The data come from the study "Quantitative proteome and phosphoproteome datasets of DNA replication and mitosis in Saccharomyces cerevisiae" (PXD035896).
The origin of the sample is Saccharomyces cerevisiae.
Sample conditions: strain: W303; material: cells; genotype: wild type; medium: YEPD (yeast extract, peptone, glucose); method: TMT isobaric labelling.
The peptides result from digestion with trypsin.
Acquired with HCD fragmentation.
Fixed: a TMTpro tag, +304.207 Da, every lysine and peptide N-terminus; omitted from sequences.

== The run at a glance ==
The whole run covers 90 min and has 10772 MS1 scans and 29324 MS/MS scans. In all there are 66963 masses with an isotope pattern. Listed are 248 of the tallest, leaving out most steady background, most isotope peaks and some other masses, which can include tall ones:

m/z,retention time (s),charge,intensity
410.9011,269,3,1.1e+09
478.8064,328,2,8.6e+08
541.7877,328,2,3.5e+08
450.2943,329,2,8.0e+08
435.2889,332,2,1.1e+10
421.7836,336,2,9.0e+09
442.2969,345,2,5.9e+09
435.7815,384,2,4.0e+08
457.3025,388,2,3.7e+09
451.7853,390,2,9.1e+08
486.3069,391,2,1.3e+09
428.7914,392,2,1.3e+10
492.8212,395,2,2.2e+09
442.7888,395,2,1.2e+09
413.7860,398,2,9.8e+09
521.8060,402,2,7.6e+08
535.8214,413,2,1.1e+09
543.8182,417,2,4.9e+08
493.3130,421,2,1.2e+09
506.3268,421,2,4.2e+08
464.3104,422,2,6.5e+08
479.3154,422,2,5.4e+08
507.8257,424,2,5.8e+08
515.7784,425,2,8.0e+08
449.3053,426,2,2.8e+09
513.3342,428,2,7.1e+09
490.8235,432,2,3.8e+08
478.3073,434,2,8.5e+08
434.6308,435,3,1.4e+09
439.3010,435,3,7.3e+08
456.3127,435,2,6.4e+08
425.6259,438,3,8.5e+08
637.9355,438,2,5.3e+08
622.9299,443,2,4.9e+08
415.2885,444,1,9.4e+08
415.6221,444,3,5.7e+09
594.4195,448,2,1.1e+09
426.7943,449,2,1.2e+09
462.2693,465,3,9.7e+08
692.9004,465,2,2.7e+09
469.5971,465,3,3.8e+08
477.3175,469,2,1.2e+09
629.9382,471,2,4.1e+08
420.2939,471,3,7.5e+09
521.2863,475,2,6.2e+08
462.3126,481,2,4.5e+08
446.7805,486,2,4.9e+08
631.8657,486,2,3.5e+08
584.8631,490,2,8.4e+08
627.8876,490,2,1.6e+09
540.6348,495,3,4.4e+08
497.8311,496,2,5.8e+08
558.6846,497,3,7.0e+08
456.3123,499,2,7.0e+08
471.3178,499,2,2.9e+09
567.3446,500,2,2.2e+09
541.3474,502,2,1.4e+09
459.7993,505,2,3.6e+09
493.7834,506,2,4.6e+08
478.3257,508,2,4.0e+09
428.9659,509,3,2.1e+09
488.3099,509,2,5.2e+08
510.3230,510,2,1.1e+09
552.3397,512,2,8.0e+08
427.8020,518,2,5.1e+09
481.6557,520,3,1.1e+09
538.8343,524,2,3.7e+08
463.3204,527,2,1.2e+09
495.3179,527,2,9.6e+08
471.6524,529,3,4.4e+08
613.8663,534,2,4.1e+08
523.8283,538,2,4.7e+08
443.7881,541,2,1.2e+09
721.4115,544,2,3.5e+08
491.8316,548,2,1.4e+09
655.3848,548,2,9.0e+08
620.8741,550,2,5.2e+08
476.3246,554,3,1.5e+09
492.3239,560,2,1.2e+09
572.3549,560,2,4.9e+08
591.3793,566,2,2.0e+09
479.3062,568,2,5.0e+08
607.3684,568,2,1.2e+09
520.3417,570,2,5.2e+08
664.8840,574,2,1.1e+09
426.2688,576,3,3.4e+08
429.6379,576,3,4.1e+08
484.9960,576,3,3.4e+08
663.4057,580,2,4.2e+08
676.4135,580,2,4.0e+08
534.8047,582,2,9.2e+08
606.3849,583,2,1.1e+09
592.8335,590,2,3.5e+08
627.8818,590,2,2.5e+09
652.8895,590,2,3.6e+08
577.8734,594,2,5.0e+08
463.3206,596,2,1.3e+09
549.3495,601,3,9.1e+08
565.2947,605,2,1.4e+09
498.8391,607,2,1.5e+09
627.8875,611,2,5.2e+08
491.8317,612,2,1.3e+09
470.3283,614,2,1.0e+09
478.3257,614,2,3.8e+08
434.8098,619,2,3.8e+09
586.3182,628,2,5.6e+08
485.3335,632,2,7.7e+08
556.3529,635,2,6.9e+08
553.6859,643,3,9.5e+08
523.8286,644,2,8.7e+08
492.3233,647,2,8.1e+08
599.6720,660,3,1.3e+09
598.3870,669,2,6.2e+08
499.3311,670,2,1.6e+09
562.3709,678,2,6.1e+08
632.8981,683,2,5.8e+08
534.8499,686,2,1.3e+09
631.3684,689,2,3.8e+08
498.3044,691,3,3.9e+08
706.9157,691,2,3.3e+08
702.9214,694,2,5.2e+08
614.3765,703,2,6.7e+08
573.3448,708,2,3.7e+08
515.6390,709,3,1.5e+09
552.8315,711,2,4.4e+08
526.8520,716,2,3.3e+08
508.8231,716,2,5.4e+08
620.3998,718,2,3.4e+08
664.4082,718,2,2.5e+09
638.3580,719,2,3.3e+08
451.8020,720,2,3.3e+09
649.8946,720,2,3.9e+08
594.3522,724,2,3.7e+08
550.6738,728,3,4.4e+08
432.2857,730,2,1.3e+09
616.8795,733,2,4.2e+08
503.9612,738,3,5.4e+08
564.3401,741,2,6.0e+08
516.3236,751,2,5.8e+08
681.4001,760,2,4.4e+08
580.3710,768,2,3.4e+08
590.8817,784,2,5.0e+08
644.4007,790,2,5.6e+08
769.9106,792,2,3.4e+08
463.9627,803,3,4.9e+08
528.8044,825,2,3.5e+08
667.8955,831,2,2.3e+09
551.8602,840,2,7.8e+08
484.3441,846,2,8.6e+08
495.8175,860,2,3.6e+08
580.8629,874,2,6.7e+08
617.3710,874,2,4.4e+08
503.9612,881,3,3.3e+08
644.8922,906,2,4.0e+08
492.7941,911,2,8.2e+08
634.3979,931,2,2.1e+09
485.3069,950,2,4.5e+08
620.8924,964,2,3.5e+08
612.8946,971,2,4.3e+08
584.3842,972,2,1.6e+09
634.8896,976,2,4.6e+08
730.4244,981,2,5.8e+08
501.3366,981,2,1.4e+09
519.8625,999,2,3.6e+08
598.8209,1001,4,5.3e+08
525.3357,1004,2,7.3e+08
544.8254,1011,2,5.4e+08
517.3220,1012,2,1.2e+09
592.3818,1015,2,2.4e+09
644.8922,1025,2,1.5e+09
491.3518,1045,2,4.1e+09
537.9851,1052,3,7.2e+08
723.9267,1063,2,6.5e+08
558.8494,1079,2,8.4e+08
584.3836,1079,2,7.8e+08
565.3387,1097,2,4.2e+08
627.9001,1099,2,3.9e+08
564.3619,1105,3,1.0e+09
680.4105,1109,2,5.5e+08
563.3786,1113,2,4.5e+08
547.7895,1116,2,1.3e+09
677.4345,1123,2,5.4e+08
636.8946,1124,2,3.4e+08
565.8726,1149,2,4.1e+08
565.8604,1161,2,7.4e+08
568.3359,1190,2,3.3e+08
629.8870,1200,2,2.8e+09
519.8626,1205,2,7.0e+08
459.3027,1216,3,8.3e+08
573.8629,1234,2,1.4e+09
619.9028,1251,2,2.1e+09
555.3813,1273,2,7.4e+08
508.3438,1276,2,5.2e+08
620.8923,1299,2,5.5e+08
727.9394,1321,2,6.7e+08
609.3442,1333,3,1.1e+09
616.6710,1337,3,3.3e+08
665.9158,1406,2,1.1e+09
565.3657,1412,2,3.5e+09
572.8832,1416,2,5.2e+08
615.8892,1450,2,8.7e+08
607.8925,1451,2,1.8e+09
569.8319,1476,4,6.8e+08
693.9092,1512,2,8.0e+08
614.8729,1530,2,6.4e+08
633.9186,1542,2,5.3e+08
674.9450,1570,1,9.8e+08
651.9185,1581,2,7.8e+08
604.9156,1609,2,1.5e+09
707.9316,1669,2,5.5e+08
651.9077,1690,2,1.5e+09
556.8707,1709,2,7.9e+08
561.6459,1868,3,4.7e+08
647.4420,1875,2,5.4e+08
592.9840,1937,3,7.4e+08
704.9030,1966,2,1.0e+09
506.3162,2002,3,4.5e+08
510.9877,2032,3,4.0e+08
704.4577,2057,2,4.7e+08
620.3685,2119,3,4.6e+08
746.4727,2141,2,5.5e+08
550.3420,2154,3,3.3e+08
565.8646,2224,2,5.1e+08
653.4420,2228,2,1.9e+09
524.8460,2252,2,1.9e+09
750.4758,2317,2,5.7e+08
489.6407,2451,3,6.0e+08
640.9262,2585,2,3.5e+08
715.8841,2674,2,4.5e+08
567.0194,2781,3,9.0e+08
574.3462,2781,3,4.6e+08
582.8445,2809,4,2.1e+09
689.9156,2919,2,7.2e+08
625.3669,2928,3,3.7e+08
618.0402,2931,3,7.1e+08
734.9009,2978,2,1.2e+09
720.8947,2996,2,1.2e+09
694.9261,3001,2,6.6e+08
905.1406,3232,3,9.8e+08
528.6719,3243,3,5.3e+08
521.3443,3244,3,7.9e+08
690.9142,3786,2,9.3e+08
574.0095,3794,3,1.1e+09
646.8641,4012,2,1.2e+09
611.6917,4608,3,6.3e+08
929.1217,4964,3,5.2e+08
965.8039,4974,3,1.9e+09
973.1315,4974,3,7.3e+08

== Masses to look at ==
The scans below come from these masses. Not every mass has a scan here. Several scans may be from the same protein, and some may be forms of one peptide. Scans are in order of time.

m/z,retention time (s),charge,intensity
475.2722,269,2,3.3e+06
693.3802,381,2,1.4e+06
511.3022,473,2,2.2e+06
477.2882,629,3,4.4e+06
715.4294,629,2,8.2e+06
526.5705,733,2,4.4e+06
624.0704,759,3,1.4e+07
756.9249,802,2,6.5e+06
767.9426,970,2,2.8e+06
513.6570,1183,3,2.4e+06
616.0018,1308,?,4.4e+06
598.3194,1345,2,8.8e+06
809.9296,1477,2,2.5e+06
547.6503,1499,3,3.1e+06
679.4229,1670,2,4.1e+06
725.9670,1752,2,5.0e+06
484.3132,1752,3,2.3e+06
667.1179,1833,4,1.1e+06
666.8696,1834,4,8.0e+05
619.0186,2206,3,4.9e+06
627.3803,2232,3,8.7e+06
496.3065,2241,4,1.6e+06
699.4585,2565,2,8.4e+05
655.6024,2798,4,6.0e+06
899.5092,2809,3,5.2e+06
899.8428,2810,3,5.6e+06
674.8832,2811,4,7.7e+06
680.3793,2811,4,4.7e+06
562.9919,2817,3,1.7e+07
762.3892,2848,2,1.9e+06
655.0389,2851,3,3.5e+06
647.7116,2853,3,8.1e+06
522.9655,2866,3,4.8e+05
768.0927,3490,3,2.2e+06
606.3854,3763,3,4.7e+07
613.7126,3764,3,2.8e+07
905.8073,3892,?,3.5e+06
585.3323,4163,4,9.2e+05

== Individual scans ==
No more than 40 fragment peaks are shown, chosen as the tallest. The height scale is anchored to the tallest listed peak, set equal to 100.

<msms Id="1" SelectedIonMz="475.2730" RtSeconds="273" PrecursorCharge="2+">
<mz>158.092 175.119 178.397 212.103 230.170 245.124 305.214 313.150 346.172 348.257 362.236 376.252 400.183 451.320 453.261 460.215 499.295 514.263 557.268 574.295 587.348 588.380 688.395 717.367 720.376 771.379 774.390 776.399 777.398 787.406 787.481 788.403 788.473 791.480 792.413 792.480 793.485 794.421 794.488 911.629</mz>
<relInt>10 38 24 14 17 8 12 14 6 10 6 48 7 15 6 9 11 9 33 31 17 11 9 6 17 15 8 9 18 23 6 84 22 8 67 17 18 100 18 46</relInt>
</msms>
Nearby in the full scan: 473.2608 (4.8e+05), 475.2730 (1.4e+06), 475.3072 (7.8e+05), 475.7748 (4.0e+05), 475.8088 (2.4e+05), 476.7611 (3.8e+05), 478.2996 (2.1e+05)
ID: none found

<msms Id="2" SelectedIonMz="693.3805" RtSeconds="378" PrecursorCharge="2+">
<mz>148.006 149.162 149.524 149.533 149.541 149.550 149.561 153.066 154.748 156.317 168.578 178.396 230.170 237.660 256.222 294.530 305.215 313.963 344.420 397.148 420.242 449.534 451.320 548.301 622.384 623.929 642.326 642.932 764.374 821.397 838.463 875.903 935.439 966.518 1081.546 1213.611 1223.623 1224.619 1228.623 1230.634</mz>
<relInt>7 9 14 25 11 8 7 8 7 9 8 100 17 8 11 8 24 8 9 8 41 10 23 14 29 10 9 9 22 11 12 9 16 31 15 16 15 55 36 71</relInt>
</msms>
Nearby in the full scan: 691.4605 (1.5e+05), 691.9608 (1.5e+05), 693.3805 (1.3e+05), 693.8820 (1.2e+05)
ID: DQSEGNK
Confidence: very strong
Competing matches: nothing close
Source protein: Ribosome assembly protein RRB1 (RRB1, Q04225)
Ion assignments: tag ion 305.215 | b_1 420.242 | y_1 451.320 | b_2 548.301 | y_3 622.384 | b_4 764.374 | b_5 821.397 | y_5 838.463 | b_6 935.439 | y_6 966.518

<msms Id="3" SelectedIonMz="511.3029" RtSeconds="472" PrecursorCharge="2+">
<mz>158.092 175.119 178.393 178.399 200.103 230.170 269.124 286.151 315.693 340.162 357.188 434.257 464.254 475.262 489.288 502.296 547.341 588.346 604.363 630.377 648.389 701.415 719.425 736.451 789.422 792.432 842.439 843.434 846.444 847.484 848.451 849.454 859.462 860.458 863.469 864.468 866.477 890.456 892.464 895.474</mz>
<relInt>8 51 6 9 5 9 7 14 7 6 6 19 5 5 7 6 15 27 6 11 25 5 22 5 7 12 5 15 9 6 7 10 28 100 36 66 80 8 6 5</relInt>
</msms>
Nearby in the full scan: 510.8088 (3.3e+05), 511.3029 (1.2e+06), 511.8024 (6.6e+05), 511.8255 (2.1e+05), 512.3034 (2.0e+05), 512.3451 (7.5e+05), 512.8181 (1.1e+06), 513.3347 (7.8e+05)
ID: no confident match

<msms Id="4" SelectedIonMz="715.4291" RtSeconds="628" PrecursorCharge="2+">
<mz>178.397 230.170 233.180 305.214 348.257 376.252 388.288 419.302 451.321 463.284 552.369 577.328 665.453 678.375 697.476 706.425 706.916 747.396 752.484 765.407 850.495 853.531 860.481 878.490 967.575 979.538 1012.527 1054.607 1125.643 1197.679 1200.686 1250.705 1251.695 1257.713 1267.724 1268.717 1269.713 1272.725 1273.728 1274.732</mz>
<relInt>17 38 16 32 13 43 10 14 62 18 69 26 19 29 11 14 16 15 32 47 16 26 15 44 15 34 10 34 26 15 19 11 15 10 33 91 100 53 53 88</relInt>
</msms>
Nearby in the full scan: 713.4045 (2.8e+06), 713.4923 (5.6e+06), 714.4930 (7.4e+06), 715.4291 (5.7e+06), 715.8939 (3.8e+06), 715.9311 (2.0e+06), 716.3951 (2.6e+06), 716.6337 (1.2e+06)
ID: ASNTSITK
Confidence: very strong
Competing matches: nothing close
Source protein: Nucleolar protein NET1 (NET1, P47035)
Ion assignments: tag ion 305.214 | a_1 348.257 | b_1 376.252 | y_1 451.321 | b_2 463.284 | y_2 552.369 | b_3 577.328 | y_3 665.453 | b_4 678.375 | precursor-H2O^2 706.425 | precursor-NH3^2 706.916 | b_5-H2O 747.396 | y_4 752.484 | b_5 765.407 | a_6 850.495 | y_5 853.531 | b_6-H2O 860.481 | b_6 878.490 | y_6 967.575 | b_7 979.538 | y_7 1054.607

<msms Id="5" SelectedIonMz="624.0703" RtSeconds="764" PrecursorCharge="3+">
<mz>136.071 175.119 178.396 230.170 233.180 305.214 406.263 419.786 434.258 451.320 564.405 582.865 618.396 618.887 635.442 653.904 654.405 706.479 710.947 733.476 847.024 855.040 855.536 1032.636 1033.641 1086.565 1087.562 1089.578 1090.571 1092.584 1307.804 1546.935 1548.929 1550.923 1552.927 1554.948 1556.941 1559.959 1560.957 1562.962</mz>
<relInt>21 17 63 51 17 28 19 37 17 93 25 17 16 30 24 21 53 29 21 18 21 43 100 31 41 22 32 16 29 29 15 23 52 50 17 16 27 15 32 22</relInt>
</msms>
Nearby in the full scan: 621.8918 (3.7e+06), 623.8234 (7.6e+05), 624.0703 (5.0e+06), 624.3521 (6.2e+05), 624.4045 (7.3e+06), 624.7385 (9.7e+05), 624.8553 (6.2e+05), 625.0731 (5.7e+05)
ID: TKPTQAAIK
Confidence: very strong
Competing matches: nothing close
Source protein: CTP synthase 1 (URA7, P28274) (or a close relative)
Ion assignments: tag ion 305.214 | b_1 406.263 | b_2^2 419.786 | y_1 451.320 | y_2 564.405 | b_5^2 582.865 | y_3 635.442 | b_7^2 653.904 | y_4 706.479 | y_7 1032.636

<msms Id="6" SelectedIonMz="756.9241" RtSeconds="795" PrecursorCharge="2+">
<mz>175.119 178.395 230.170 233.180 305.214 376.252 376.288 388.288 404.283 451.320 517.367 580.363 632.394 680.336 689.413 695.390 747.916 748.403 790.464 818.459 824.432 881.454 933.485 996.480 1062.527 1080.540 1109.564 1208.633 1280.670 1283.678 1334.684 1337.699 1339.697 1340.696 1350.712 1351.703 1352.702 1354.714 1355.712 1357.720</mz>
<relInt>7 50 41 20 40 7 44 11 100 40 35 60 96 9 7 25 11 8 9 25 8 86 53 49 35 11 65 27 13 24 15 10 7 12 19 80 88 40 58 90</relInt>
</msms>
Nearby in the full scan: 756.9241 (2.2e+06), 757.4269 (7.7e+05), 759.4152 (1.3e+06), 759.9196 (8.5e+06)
ID: VIDGEDEK
Confidence: very strong
Competing matches: nothing close
Source protein: Serine--tRNA ligase, cytoplasmic (SES1, P07284)
Ion assignments: tag ion 305.214 | a_1 376.288 | b_1 404.283 | y_1 451.320 | b_2 517.367 | y_2 580.363 | b_3 632.394 | b_4 689.413 | y_3 695.390 | precursor-H2O^2 747.916 | a_5 790.464 | b_5 818.459 | y_4 824.432 | y_5 881.454 | b_6 933.485 | y_6 996.480 | b_7 1062.527 | y_7 1109.564

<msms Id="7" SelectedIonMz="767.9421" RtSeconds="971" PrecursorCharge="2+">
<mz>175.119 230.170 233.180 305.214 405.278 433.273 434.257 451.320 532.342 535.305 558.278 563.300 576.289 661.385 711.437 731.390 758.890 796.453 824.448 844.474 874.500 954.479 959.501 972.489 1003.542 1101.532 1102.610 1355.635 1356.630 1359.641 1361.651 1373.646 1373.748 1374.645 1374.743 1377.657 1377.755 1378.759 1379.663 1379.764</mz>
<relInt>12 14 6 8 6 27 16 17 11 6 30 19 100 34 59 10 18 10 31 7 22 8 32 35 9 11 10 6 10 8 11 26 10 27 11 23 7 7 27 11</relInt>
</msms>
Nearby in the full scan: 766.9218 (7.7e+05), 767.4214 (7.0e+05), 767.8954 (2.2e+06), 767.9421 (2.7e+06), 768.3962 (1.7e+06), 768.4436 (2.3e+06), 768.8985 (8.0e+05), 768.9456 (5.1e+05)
ID: QVEYPYK
Confidence: very strong
Competing matches: nothing close
Source protein: Mitochondrial genome maintenance protein MGM101 (MGM101, P32787)
Ion assignments: tag ion 305.214 | a_1 405.278 | b_1 433.273 | y_1 451.320 | b_2 532.342 | b_3 661.385 | y_3 711.437 | a_4 796.453 | b_4 824.448 | y_4 874.500 | y_5 1003.542 | y_6 1102.610

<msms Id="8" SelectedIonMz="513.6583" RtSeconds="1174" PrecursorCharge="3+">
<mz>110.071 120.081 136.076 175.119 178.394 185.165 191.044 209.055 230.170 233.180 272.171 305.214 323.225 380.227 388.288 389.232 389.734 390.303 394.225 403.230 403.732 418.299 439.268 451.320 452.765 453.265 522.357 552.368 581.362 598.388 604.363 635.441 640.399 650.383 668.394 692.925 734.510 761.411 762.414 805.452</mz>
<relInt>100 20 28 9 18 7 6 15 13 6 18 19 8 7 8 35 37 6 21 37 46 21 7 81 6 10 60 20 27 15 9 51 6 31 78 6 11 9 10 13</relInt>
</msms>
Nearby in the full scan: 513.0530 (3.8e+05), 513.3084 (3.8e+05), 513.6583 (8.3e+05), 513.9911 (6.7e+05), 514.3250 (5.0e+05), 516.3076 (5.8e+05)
ID: IYSHVIAK
Confidence: very strong
Competing matches: nothing close
Source protein: CTP synthase 1 (URA7, P28274)
Ion assignments: Imm-H 110.071 | Imm-Y 136.076 | tag ion 305.214 | a_1 390.303 | b_4-H2O^2 394.225 | b_4^2 403.230 | b_1 418.299 | y_1 451.320 | b_5^2 452.765 | y_2 522.357 | b_2 581.362 | y_3 635.441 | a_3 640.399 | b_3-H2O 650.383 | b_3 668.394 | y_4 734.510 | b_4 805.452

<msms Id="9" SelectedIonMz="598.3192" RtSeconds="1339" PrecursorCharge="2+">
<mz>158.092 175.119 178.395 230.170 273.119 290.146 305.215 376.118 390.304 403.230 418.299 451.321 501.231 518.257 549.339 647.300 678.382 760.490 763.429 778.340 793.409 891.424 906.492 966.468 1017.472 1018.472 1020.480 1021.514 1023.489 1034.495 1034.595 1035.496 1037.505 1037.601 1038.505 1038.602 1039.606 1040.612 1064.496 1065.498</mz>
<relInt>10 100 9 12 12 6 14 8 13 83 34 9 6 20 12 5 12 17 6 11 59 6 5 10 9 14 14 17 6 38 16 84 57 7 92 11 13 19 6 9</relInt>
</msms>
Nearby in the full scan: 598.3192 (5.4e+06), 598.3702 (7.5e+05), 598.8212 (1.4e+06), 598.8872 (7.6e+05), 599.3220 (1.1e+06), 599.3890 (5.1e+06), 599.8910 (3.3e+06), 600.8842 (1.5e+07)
ID: IMEDIDR
Confidence: very strong
Competing matches: nothing close
Source protein: Cell division control protein 11 (CDC11, P32458)
Ion assignments: y_1-NH3 158.092 | y_1 175.119 | y_2-NH3 273.119 | y_2 290.146 | tag ion 305.215 | int. MED 376.118 | a_1 390.304 | y_3 403.230 | b_1 418.299 | y_4-NH3 501.231 | y_4 518.257 | b_2 549.339 | y_5 647.300 | b_3 678.382 | y_6 778.340 | b_4 793.409 | b_5 906.492 | b_6 1021.514

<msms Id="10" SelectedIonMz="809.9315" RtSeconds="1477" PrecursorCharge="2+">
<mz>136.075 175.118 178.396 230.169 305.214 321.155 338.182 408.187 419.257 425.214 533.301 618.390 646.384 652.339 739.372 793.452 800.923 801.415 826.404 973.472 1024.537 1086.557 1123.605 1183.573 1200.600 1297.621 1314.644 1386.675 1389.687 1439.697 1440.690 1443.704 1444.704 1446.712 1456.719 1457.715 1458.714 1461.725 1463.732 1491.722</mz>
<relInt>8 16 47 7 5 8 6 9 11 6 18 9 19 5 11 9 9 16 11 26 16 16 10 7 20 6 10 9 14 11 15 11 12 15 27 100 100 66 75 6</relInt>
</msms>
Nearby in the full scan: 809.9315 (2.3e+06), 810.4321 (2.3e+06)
ID: NNLFSSGVASYR
Confidence: very strong
Competing matches: nothing close
Source protein: Protein SAN1 (SAN1, P22470)
Ion assignments: Imm-Y 136.075 | y_1 175.118 | tag ion 305.214 | y_2-NH3 321.155 | y_2 338.182 | y_3-NH3 408.187 | b_1 419.257 | y_3 425.214 | b_2 533.301 | a_3 618.390 | b_3 646.384 | y_6 652.339 | y_7 739.372 | b_4 793.452 | precursor-H2O^2 800.923 | precursor-NH3^2 801.415 | y_8 826.404 | y_9 973.472 | b_7 1024.537 | y_10 1086.557 | b_8 1123.605 | y_11-NH3 1183.573 | y_11 1200.600

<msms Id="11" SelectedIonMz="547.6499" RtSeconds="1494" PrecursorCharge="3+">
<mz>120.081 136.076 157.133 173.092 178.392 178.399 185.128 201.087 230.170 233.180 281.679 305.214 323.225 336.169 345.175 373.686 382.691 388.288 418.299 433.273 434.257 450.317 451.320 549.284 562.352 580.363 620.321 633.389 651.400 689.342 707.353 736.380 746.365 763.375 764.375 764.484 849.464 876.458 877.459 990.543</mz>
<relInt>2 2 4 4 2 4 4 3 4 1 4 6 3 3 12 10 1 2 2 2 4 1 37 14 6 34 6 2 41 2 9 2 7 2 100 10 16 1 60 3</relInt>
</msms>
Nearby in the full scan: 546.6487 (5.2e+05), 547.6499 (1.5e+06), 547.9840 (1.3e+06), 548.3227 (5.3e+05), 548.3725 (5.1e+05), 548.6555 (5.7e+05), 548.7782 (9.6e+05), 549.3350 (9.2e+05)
ID: EDASGLLAEK
Confidence: very strong
Competing matches: nothing close
Source protein: Serine--tRNA ligase, cytoplasmic (SES1, P07284)
Ion assignments: int. LA-CO 157.133 | int. AE-CO 173.092 | int. LA 185.128 | int. AE 201.087 | y_2-H2O^2 281.679 | tag ion 305.214 | b_1 434.257 | y_1 451.320 | b_2 549.284 | y_2-H2O 562.352 | y_2 580.363 | b_3 620.321 | y_3-H2O 633.389 | y_3 651.400 | b_4-H2O 689.342 | b_4 707.353 | a_5 736.380 | b_5-H2O 746.365 | b_5 764.375 | y_4 764.484 | a_6 849.464 | b_6 877.459 | b_7 990.543

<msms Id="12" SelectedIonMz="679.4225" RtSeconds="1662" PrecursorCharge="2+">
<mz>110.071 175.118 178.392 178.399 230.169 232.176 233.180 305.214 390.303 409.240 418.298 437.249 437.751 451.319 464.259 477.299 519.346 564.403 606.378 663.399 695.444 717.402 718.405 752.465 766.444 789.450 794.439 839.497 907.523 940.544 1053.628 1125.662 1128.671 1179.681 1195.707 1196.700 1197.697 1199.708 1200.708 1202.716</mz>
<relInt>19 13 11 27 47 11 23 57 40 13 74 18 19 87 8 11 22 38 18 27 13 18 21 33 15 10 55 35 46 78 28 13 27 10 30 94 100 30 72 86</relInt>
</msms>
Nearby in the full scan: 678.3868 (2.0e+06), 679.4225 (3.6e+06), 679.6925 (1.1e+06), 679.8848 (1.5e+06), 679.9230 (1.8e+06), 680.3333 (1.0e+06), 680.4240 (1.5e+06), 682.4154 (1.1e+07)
ID: ITSGMLK
Confidence: very strong
Competing matches: nothing close
Source protein: Nucleolar protein NET1 (NET1, P47035)
Ion assignments: tag ion 305.214 | a_1 390.303 | b_1 418.298 | y_1 451.319 | b_2 519.346 | y_2 564.403 | b_3 606.378 | b_4 663.399 | y_3 695.444 | y_4 752.465 | a_5 766.444 | b_5 794.439 | y_5 839.497 | b_6 907.523 | y_6 940.544

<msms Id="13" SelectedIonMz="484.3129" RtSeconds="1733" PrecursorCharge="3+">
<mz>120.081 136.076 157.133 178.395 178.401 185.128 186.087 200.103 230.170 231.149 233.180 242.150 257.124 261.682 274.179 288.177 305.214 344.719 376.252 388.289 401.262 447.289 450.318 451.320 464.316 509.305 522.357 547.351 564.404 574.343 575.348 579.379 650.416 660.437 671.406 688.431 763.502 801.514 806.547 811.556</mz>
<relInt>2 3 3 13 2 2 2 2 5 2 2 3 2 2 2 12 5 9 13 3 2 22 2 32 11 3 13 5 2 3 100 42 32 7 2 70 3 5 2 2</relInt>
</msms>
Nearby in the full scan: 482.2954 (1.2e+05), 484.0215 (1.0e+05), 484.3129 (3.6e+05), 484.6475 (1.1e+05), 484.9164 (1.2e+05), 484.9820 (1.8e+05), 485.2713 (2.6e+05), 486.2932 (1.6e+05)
ID: AAQLLAGAK
Confidence: very strong
Competing matches: nothing close
Source protein: Nucleolar protein NET1 (NET1, P47035)
Ion assignments: int. LA-CO 157.133 | int. LA 185.128 | int. AQ 200.103 | int. QL 242.150 | y_2^2 261.682 | tag ion 305.214 | b_1 376.252 | b_2 447.289 | y_1 451.320 | y_2 522.357 | a_3 547.351 | b_3 575.348 | y_3 579.379 | y_4 650.416 | a_4 660.437 | b_4-NH3 671.406 | b_4 688.431 | y_5 763.502 | b_5 801.514

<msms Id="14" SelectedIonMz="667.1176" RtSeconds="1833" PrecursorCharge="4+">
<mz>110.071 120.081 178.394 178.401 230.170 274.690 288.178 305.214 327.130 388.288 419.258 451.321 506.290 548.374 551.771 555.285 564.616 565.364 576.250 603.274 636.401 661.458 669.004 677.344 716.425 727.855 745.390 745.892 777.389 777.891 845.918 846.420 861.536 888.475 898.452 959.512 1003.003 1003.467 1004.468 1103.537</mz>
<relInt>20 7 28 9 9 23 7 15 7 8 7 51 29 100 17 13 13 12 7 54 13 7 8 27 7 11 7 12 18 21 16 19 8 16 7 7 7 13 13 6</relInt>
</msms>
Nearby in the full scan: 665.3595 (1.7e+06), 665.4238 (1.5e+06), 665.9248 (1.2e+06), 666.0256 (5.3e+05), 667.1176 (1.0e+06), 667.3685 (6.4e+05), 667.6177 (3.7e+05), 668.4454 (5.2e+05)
ID: NSPLGDAM(ox)PHNVHLAELPK via the M+1 peak
Confidence: strong
Competing matches: nothing close
Source protein: Nucleolar protein NET1 (NET1, P47035)
Ion assignments: Imm-H 110.071 | y_2^2 274.690 | tag ion 305.214 | b_1 419.258 | y_1 451.321 | b_2 506.290 | y_2 548.374 | y_3 661.458 | b_4 716.425 | b_11^2 727.855 | b_12^2 777.389 | b_12^2 13C 777.891 | b_13^2 845.918 | b_13^2 13C 846.420 | y_5 861.536 | b_6 888.475 | b_7 959.512

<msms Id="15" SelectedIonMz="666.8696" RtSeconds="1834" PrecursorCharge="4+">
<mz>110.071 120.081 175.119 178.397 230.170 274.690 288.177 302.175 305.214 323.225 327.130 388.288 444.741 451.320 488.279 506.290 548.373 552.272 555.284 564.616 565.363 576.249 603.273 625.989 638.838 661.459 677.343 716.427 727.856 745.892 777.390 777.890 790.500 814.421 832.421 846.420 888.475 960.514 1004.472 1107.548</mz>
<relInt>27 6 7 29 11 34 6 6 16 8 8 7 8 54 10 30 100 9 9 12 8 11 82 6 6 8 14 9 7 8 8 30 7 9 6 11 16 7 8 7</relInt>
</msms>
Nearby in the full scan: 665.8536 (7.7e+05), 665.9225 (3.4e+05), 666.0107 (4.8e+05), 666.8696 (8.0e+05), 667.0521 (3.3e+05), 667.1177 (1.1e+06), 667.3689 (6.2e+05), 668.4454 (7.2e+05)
ID: NSPLGDAM(ox)PHNVHLAELPK
Confidence: very strong
Competing matches: nothing close
Source protein: Nucleolar protein NET1 (NET1, P47035)
Ion assignments: Imm-H 110.071 | y_2^2 274.690 | tag ion 305.214 | y_1 451.320 | b_2-H2O 488.279 | b_2 506.290 | y_2 548.373 | y_3 661.459 | b_4 716.427 | b_11^2 727.856 | b_12^2 777.390 | y_4 790.500 | b_6 888.475

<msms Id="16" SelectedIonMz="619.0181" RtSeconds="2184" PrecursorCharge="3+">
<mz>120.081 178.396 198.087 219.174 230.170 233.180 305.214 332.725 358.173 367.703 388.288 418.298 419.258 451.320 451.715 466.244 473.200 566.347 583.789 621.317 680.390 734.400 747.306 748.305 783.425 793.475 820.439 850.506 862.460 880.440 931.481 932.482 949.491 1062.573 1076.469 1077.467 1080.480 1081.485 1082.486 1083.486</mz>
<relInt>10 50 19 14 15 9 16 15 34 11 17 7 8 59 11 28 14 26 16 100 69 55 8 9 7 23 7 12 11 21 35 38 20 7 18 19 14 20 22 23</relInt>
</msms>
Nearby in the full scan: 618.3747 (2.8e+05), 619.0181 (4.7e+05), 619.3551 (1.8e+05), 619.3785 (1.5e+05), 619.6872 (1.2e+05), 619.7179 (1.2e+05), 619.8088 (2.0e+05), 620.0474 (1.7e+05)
ID: NSDLQSLINDK
Confidence: very strong
Competing matches: nothing close
Source protein: Repression factor of MSEs protein 1 (RFM1, Q12192)
Ion assignments: tag ion 305.214 | b_1 419.258 | y_1 451.320 | y_2 566.347 | b_3 621.317 | y_3 680.390 | b_4 734.400 | y_4 793.475 | b_5 862.460 | b_6-H2O 931.481 | b_6-H2O 13C 932.482 | b_6 949.491 | b_7 1062.573

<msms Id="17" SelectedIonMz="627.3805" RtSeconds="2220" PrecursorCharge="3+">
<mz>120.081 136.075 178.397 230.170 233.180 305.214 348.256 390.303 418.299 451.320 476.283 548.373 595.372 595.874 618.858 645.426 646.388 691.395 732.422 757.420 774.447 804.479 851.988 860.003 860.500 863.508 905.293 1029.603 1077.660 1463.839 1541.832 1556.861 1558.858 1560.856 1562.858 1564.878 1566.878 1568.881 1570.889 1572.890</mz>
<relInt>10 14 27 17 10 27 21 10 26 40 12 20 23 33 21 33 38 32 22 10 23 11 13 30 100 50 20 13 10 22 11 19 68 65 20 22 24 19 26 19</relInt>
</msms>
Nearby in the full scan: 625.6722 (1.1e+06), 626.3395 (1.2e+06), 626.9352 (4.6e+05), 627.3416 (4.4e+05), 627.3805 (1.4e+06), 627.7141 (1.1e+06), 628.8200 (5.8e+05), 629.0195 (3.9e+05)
ID: IGTDIFGARPPK
Confidence: very strong
Competing matches: nothing close
Source protein: Pyridoxal phosphate homeostasis protein (YBL036C, P38197)
Ion assignments: Imm-F 120.081 | tag ion 305.214 | a_1 390.303 | b_1 418.299 | y_1 451.320 | y_2 548.373 | y_8^2 595.372 | y_8^2 13C 595.874 | y_3 645.426 | b_4 691.395 | b_5 804.479

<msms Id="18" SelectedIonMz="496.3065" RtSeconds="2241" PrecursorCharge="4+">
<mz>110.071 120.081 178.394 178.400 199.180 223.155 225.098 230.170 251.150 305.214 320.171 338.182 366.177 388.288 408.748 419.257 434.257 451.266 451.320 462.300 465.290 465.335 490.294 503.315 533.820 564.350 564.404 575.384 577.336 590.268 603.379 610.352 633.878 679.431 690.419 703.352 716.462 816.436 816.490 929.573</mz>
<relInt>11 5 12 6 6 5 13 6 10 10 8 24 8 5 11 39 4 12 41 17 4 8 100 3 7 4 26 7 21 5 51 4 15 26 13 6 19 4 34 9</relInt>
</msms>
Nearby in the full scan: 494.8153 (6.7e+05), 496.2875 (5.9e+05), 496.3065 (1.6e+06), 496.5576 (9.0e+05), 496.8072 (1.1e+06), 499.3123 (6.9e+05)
ID: NALLISHLHDLK
Confidence: very strong
Competing matches: nothing close
Source protein: Cell division control protein 11 (CDC11, P32458)
Ion assignments: Imm-H 110.071 | int. HL-CO 223.155 | int. SH 225.098 | int. HL 251.150 | tag ion 305.214 | int. ISH-H2O 320.171 | int. ISH 338.182 | int. LHD 366.177 | y_4^2 408.748 | b_1 419.257 | int. LISH 451.266 | y_1 451.320 | a_2 462.300 | y_5^2 465.290 | b_2 490.294 | y_6^2 533.820 | y_2 564.404 | a_3 575.384 | y_7^2 577.336 | b_3 603.379 | y_8^2 633.878 | y_3 679.431 | y_9^2 690.419 | b_4 716.462 | y_4 816.490 | y_5 929.573

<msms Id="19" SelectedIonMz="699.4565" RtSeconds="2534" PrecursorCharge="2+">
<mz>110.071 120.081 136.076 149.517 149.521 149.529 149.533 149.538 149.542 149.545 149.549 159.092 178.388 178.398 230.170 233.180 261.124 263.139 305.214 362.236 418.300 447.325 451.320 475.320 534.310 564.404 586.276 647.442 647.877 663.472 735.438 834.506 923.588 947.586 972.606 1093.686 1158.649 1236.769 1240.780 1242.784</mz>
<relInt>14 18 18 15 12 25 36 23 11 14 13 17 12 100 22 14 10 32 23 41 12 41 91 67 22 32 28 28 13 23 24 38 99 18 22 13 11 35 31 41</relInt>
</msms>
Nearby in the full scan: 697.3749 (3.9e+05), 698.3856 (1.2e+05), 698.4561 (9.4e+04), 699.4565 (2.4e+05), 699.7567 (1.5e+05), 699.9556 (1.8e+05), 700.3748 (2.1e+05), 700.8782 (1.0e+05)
ID: GLPYVLK
Confidence: moderate
Competing matches: nothing close
Source protein: Chromosome segregation in meiosis protein 3 (CSM3, Q04659), if the peptide is right
Ion assignments: Imm-Y 136.076 | int. PY 261.124 | int. YV 263.139 | tag ion 305.214 | b_1 362.236 | a_2 447.325 | y_1 451.320 | b_2 475.320 | y_2 564.404 | y_3 663.472 | b_4 735.438 | b_5 834.506 | y_5 923.588 | b_6 947.586

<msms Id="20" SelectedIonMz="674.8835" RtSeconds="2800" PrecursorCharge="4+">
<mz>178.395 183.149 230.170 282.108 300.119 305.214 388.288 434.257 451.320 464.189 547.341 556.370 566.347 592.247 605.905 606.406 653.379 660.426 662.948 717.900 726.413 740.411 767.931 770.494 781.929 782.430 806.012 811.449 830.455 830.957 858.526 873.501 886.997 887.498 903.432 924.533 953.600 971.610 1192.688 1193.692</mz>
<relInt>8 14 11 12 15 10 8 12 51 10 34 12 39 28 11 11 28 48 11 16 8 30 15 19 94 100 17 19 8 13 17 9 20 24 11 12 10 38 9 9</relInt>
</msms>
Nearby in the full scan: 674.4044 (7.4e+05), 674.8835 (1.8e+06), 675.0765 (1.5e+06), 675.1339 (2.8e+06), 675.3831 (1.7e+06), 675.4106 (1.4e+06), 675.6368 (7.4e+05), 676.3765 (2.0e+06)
ID: EILPTIPHNDQPILASSDK
Confidence: very strong
Competing matches: nothing close
Source protein: Nucleolar protein NET1 (NET1, P47035)
Ion assignments: tag ion 305.214 | b_1 434.257 | y_1 451.320 | int. PHND 464.189 | b_2 547.341 | y_2 566.347 | int. PHNDQ 592.247 | y_3 653.379 | b_3 660.426 | b_10^2 717.900 | y_4 740.411 | b_11^2 781.929 | b_11^2 13C 782.430 | y_5 811.449 | b_12^2 830.455 | b_12^2 13C 830.957 | b_5 858.526 | b_13^2 886.997 | b_13^2 13C 887.498 | y_6 924.533 | b_6-H2O 953.600 | b_6 971.610

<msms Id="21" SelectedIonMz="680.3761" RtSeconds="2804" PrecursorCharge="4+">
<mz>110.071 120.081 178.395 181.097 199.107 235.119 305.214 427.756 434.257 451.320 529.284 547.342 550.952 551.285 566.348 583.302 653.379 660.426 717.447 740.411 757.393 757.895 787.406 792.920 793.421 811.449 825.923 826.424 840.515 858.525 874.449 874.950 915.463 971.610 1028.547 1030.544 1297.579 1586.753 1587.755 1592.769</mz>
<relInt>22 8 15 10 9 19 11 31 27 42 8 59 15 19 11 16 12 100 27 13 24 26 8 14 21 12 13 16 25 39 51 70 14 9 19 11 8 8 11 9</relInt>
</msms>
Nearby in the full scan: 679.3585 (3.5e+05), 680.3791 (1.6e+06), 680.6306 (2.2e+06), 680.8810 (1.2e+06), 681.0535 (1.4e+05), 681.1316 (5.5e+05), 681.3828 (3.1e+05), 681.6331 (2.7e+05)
Relative to scan 20, the neutral mass is about 21.97 Da heavier. The peaks in common include scan 20's b_3, b_5, b_6, y_1, y_2, y_3, y_4 and y_5. Moved by the same mass, divided by the ion's charge: scan 20's b_11^2 to 792.920.
ID: EILPTIPHNDQPILASSDK, carrying a sodium ion in place of a proton (+21.982 Da) at an undetermined site
Confidence: strong
Competing matches: nothing close
Source protein: Nucleolar protein NET1 (NET1, P47035)
Ion assignments: Imm-H 110.071 | int. PT-H2O 181.097 | int. PT 199.107 | int. PH 235.119 | tag ion 305.214 | b_1 434.257 | y_1 451.320 | b_2 547.342 | y_12^3 550.952 | y_12^3 13C 551.285 | y_2 566.348 | y_13^3 583.302 | y_3 653.379 | b_3 660.426 | y_4 740.411 | y_11^2 757.393 | y_11^2 13C 757.895 | b_11^2 792.920 | b_11^2 13C 793.421 | y_5 811.449 | y_12^2 825.923 | y_12^2 13C 826.424 | b_5-H2O 840.515 | b_5 858.525 | y_13^2 874.449 | y_13^2 13C 874.950 | b_6 971.610

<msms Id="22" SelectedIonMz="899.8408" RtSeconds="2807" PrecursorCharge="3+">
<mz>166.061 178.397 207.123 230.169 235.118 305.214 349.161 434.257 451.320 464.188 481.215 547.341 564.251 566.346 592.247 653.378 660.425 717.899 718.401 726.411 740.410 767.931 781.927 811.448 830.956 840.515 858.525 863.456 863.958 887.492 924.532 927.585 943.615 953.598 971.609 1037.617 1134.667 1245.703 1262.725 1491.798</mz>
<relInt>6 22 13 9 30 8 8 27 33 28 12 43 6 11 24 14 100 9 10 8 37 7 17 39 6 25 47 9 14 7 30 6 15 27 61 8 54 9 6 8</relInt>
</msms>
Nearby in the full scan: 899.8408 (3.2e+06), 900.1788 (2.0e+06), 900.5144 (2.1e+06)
ID: EILPTIPHNDQPILASSDK via the M+1 peak
Confidence: very strong
Competing matches: nothing close
Source protein: Nucleolar protein NET1 (NET1, P47035)
Ion assignments: int. PH-CO 207.123 | int. PH 235.118 | tag ion 305.214 | int. PHN 349.161 | b_1 434.257 | y_1 451.320 | int. PHND 464.188 | b_2 547.341 | y_2 566.346 | int. PHNDQ 592.247 | y_3 653.378 | b_3 660.425 | b_10^2 717.899 | b_10^2 13C 718.401 | y_4 740.410 | b_11^2 781.927 | y_5 811.448 | b_5-H2O 840.515 | b_5 858.525 | y_13^2 863.456 | y_13^2 13C 863.958 | y_6 924.532 | a_6 943.615 | b_6-H2O 953.598 | b_6 971.609 | y_7 1037.617 | y_8 1134.667 | y_9-NH3 1245.703 | y_9 1262.725 | y_11 1491.798

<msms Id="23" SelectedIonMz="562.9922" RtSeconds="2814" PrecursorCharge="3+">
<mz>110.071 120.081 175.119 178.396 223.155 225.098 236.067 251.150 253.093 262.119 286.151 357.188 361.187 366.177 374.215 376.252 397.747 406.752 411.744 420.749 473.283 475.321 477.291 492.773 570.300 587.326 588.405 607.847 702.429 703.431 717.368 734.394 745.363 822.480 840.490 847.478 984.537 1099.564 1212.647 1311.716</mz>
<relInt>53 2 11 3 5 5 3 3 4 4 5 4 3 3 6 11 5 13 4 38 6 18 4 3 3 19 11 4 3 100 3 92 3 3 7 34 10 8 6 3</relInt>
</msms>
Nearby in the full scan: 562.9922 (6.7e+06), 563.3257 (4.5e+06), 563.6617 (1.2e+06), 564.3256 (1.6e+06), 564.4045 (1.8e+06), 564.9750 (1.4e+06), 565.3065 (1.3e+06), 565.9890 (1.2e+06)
ID: AVLDHIFNVAQR
Confidence: very strong
Competing matches: nothing close
Source protein: Protein SAN1 (SAN1, P22470)
Ion assignments: Imm-H 110.071 | Imm-F 120.081 | y_1 175.119 | int. HI-CO 223.155 | int. DH-CO 225.098 | int. HI 251.150 | int. DH 253.093 | int. FN 262.119 | y_2-NH3 286.151 | y_3-NH3 357.188 | int. FNV 361.187 | int. LDH 366.177 | y_3 374.215 | b_1 376.252 | b_5-H2O^2 411.744 | b_5^2 420.749 | y_4 473.283 | b_2 475.321 | b_6^2 477.291 | y_8^2 492.773 | y_5-NH3 570.300 | y_5 587.326 | b_3 588.405 | b_8^2 607.847 | b_4 703.431 | y_6-NH3 717.368 | y_6 734.394 | b_5-H2O 822.480 | b_5 840.490 | y_7 847.478 | y_8 984.537 | y_9 1099.564 | y_10 1212.647 | y_11 1311.716

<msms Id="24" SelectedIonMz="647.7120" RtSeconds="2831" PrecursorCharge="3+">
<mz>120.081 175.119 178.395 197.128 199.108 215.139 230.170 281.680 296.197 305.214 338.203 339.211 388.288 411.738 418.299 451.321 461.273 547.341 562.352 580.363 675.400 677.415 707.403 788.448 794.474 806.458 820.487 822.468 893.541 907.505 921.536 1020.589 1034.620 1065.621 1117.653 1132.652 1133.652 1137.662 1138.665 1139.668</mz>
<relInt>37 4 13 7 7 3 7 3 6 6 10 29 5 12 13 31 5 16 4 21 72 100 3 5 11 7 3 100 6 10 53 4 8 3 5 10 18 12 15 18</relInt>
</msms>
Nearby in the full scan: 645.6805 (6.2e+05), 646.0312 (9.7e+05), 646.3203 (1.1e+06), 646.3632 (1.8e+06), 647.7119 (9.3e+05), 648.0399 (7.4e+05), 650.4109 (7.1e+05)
ID: IEQFVITEPEK
Confidence: very strong
Competing matches: nothing close
Source protein: Serine--tRNA ligase, cytoplasmic (SES1, P07284)
Ion assignments: Imm-F 120.081 | int. IT-H2O 197.128 | int. IT 215.139 | y_2-H2O^2 281.680 | tag ion 305.214 | y_3^2 339.211 | b_1 418.299 | y_1 451.321 | int. FVIT 461.273 | b_2 547.341 | y_2-H2O 562.352 | y_2 580.363 | b_3 675.400 | y_3 677.415 | y_4-H2O 788.448 | a_4 794.474 | y_4 806.458 | b_4 822.468 | a_5 893.541 | y_5 907.505 | b_5 921.536 | y_6 1020.589 | b_6 1034.620 | b_7-H2O 1117.653

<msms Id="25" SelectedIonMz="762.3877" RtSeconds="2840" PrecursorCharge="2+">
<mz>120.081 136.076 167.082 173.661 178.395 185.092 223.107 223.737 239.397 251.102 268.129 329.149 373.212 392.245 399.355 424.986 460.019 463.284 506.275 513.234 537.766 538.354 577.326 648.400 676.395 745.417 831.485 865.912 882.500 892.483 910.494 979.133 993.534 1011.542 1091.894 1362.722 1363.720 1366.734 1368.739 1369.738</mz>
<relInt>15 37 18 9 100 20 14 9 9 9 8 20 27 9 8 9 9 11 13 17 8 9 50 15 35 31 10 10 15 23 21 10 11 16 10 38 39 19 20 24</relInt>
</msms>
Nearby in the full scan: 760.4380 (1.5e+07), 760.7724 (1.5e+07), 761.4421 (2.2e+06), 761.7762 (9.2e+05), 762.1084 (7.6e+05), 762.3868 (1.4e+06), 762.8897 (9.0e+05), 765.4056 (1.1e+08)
ID: SANVSFTPSYF
Confidence: very strong
Competing matches: nothing close
Source protein: Nucleolar protein NET1 (NET1, P47035)
Ion assignments: Imm-F 120.081 | Imm-Y 136.076 | y_2 329.149 | b_1 392.245 | b_2 463.284 | y_4 513.234 | b_3 577.326 | a_4 648.400 | b_4 676.395 | b_5-H2O 745.417 | a_6 882.500 | b_6-H2O 892.483 | b_6 910.494 | b_7-H2O 993.534 | b_7 1011.542

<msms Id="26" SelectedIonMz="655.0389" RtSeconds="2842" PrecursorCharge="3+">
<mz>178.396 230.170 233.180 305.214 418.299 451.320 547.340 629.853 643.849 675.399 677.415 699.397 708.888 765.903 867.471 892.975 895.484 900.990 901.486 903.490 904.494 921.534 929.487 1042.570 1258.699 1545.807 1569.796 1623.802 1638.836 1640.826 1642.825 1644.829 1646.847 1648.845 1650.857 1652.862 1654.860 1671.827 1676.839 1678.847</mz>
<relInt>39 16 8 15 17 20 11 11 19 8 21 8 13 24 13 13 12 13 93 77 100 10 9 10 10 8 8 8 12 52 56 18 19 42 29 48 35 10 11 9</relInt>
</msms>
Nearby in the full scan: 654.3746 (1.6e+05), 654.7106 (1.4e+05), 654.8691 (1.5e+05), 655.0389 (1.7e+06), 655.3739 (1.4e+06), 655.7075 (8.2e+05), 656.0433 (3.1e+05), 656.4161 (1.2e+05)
Against scan 24, this peptide measures about 21.98 Da heavier. The peaks in common include that scan's b_1, b_2, b_3, b_5, y_1 and y_3. Shifted by that mass: that scan's y_5 to 929.487, y_6 to 1042.570.
ID: IEQFVITEPEK with a sodium ion in place of a proton (+21.982 Da); the site is not settled
Confidence: strong
Competing matches: nothing close
Source protein: Serine--tRNA ligase, cytoplasmic (SES1, P07284)
Ion assignments: tag ion 305.214 | b_1 418.299 | y_1 451.320 | b_2 547.340 | b_3 675.399 | y_3 677.415 | y_9^2 708.888 | b_5 921.534 | y_5 929.487 | y_6 1042.570 | y_10 1545.807

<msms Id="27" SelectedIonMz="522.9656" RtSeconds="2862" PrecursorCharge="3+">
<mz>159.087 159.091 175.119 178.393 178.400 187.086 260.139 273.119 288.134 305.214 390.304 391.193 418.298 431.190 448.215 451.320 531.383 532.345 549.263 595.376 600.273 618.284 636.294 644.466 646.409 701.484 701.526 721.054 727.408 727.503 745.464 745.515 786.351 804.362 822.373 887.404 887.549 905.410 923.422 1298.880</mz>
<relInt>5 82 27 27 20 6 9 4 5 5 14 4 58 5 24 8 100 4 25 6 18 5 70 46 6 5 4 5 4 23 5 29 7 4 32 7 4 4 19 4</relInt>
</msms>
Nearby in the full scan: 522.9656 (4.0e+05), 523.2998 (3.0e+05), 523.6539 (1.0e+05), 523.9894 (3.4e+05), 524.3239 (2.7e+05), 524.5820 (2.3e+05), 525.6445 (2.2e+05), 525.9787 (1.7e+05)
ID: ILITWSTGTDR
Confidence: very strong
Competing matches: nothing close
Source protein: Altered inheritance of mitochondria protein 23, mitochondrial (AIM23, P47015)
Ion assignments: Imm-W 159.091 | y_1 175.119 | int. TW-CO 260.139 | y_2-NH3 273.119 | int. TW 288.134 | tag ion 305.214 | a_1 390.304 | y_3 391.193 | b_1 418.298 | y_4-NH3 431.190 | y_4 448.215 | b_2 531.383 | y_5 549.263 | y_6-H2O 618.284 | y_6 636.294 | b_3 644.466 | b_4-H2O 727.503 | b_4 745.515 | y_7-H2O 804.362 | y_7 822.373 | y_8-H2O 905.410 | y_8 923.422

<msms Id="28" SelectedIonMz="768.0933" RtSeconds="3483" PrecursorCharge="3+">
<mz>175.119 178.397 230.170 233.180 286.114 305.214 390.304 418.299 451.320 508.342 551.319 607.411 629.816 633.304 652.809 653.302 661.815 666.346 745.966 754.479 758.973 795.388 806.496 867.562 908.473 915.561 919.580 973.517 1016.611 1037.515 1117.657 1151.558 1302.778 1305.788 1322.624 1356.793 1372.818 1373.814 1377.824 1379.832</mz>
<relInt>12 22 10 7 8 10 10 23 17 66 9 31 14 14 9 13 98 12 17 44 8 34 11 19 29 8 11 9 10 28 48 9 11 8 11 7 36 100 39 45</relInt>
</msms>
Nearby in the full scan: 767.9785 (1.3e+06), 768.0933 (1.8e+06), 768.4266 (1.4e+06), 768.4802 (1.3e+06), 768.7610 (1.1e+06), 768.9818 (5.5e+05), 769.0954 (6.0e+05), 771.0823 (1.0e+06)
ID: M(ox)VDELENNGLIFVGK
Confidence: very strong
Competing matches: nothing close
Source protein: CTP synthase 1 (URA7, P28274)
Ion assignments: int. NNG 286.114 | tag ion 305.214 | y_1 451.320 | y_2 508.342 | b_2 551.319 | y_3 607.411 | b_3 666.346 | y_4 754.479 | b_4 795.388 | y_5 867.562 | b_5 908.473 | b_6-CH4SO 973.517 | b_6 1037.515 | b_7 1151.558 | b_9 1322.624

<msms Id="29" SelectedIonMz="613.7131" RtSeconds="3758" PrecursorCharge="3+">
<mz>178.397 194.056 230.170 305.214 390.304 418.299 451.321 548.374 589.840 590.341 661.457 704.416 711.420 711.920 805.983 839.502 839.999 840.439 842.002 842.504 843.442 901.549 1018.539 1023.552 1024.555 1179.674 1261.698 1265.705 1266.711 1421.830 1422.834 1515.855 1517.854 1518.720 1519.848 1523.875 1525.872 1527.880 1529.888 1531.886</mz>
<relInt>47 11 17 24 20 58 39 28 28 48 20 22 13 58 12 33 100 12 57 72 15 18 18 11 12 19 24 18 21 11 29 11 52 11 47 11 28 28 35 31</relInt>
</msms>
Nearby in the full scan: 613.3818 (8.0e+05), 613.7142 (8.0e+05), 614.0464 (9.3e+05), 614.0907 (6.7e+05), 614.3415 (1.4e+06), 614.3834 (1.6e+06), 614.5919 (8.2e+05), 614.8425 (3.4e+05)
ID: LPVLQVSDLPK, carrying a sodium ion in place of a proton (+21.982 Da) at an undetermined site
Confidence: weak
Competing matches: nothing close
Source protein: Protein SAN1 (SAN1, P22470), if the peptide is right
Ion assignments: tag ion 305.214 | a_1 390.304 | b_1 418.299 | y_1 451.321 | y_2 548.374 | y_3 661.457 | y_10^2 711.420 | y_10 1421.830

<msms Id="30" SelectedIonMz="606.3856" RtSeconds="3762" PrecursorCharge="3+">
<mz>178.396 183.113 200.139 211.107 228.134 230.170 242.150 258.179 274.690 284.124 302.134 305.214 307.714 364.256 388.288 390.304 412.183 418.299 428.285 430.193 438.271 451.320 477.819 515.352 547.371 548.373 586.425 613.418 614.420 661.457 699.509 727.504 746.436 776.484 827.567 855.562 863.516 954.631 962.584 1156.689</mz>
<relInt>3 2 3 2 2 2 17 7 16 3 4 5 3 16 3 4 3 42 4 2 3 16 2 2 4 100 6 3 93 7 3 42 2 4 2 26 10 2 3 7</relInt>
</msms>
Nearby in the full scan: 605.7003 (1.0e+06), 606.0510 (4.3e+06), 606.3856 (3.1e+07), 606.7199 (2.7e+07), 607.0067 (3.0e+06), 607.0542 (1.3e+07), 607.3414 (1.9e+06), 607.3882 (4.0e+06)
ID: LPVLQVSDLPK
Confidence: very strong
Competing matches: nothing close
Source protein: Protein SAN1 (SAN1, P22470)
Ion assignments: int. QV-CO 200.139 | int. QV 228.134 | int. LQ 242.150 | y_2^2 274.690 | int. VSD-H2O 284.124 | int. VSD 302.134 | tag ion 305.214 | a_1 390.304 | b_1 418.299 | int. QVSD 430.193 | int. PVLQ 438.271 | y_1 451.320 | b_2 515.352 | y_2 548.373 | a_3 586.425 | b_3 614.420 | y_3 661.457 | a_4 699.509 | b_4 727.504 | y_4 776.484 | a_5 827.567 | b_5 855.562 | y_5 863.516 | b_6 954.631 | y_6 962.584 | b_8 1156.689

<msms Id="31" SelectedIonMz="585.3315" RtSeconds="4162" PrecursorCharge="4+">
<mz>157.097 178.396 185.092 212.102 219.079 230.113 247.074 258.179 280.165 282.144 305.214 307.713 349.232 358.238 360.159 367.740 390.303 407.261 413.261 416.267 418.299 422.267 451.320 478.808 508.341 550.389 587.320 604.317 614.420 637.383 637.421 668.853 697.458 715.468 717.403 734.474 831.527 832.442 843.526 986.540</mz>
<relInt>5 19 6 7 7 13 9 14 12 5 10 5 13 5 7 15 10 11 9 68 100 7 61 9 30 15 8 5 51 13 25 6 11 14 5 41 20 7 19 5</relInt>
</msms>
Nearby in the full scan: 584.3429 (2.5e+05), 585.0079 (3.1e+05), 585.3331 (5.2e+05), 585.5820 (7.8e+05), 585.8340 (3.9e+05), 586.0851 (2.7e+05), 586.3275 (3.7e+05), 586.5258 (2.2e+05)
ID: IPVTQLMDMSSPPSVK
Confidence: very strong
Competing matches: nothing close
Source protein: Nucleolar protein NET1 (NET1, P47035)
Ion assignments: int. SP-CO 157.097 | int. SP 185.092 | int. TQ-H2O 212.102 | int. MS 219.079 | int. TQ 230.113 | int. MD 247.074 | int. SPP 282.144 | tag ion 305.214 | int. LMD 360.159 | y_4^2 367.740 | a_1 390.303 | y_5-H2O^2 407.261 | y_5^2 416.267 | b_1 418.299 | y_1 451.320 | y_2 550.389 | b_3 614.420 | y_3 637.421 | b_4-H2O 697.458 | b_4 715.468 | y_4 734.474 | y_5 831.527 | b_5 843.526

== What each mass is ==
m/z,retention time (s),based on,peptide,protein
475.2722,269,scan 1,unknown,-
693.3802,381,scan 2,DQSEGNK,RRB1
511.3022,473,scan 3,unknown,-
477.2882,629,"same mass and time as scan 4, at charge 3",ASNTSITK,NET1
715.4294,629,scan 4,ASNTSITK,NET1
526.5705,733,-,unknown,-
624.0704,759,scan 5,TKPTQAAIK,URA7 (or a close relative)
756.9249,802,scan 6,VIDGEDEK,SES1
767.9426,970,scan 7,QVEYPYK,MGM101
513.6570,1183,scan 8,IYSHVIAK,URA7
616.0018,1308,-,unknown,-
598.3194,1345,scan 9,IMEDIDR,CDC11
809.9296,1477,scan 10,NNLFSSGVASYR,SAN1
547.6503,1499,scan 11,EDASGLLAEK,SES1
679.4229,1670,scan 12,ITSGMLK,NET1
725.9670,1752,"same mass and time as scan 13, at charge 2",AAQLLAGAK,NET1
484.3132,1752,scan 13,AAQLLAGAK,NET1
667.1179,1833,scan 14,NSPLGDAM(ox)PHNVHLAELPK via the M+1 peak,NET1
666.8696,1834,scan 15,NSPLGDAM(ox)PHNVHLAELPK,NET1
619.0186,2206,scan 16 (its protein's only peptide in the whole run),NSDLQSLINDK,RFM1 (rests on one peptide)
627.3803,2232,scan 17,IGTDIFGARPPK,YBL036C
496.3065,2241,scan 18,NALLISHLHDLK,CDC11
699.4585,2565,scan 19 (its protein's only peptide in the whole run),GLPYVLK (uncertain),"CSM3, if the peptide is right (rests on one peptide)"
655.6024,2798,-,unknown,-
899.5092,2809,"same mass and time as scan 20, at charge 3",EILPTIPHNDQPILASSDK,NET1
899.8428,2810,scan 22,EILPTIPHNDQPILASSDK via the M+1 peak,NET1
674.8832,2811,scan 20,EILPTIPHNDQPILASSDK,NET1
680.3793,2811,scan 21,EILPTIPHNDQPILASSDK with a sodium ion in place of a proton (+21.982 Da) (unlocalised),NET1
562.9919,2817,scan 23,AVLDHIFNVAQR,SAN1
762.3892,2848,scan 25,SANVSFTPSYF,NET1
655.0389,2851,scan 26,"IEQFVITEPEK and a sodium ion in place of a proton (+21.982 Da), position not fixed by the fragments",SES1
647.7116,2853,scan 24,IEQFVITEPEK,SES1
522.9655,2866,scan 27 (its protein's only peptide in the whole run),ILITWSTGTDR,AIM23 (rests on one peptide)
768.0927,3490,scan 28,M(ox)VDELENNGLIFVGK,URA7
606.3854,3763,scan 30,LPVLQVSDLPK,SAN1
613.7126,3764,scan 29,LPVLQVSDLPK with a sodium ion in place of a proton (+21.982 Da) (unlocalised) (only a guess),"SAN1, if the peptide is right"
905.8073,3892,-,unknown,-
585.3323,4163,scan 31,IPVTQLMDMSSPPSVK,NET1

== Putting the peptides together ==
- Scans 4, 12, 13, 14, 15, 20, 21, 22, 25 and 31: 7 peptides of Nucleolar protein NET1 (NET1, P47035). These scans cover residues 56-66, 360-366, 451-477, 542-560, 684-692 and 1046-1061 of its 1189 residues.
- Scans 5, 8 and 28: 3 peptides of CTP synthase 1 (URA7, P28274). These scans cover residues 93-100, 192-200 and 497-511 of its 579 residues. 1 of the peptides could also come from a close relative.
- Scans 6, 11, 24 and 26: 3 peptides of Serine--tRNA ligase, cytoplasmic (SES1, P07284). These scans cover residues 71-80, 234-241 and 301-311 of its 462 residues.
- Scans 9 and 18: 2 peptides of Cell division control protein 11 (CDC11, P32458). These scans cover residues 188-194 and 269-280 of its 415 residues.
- Scans 10, 23 and 30: 3 peptides of Protein SAN1 (SAN1, P22470). These scans cover residues 149-159, 459-470 and 545-556 of its 610 residues. Scan 29 may belong here too.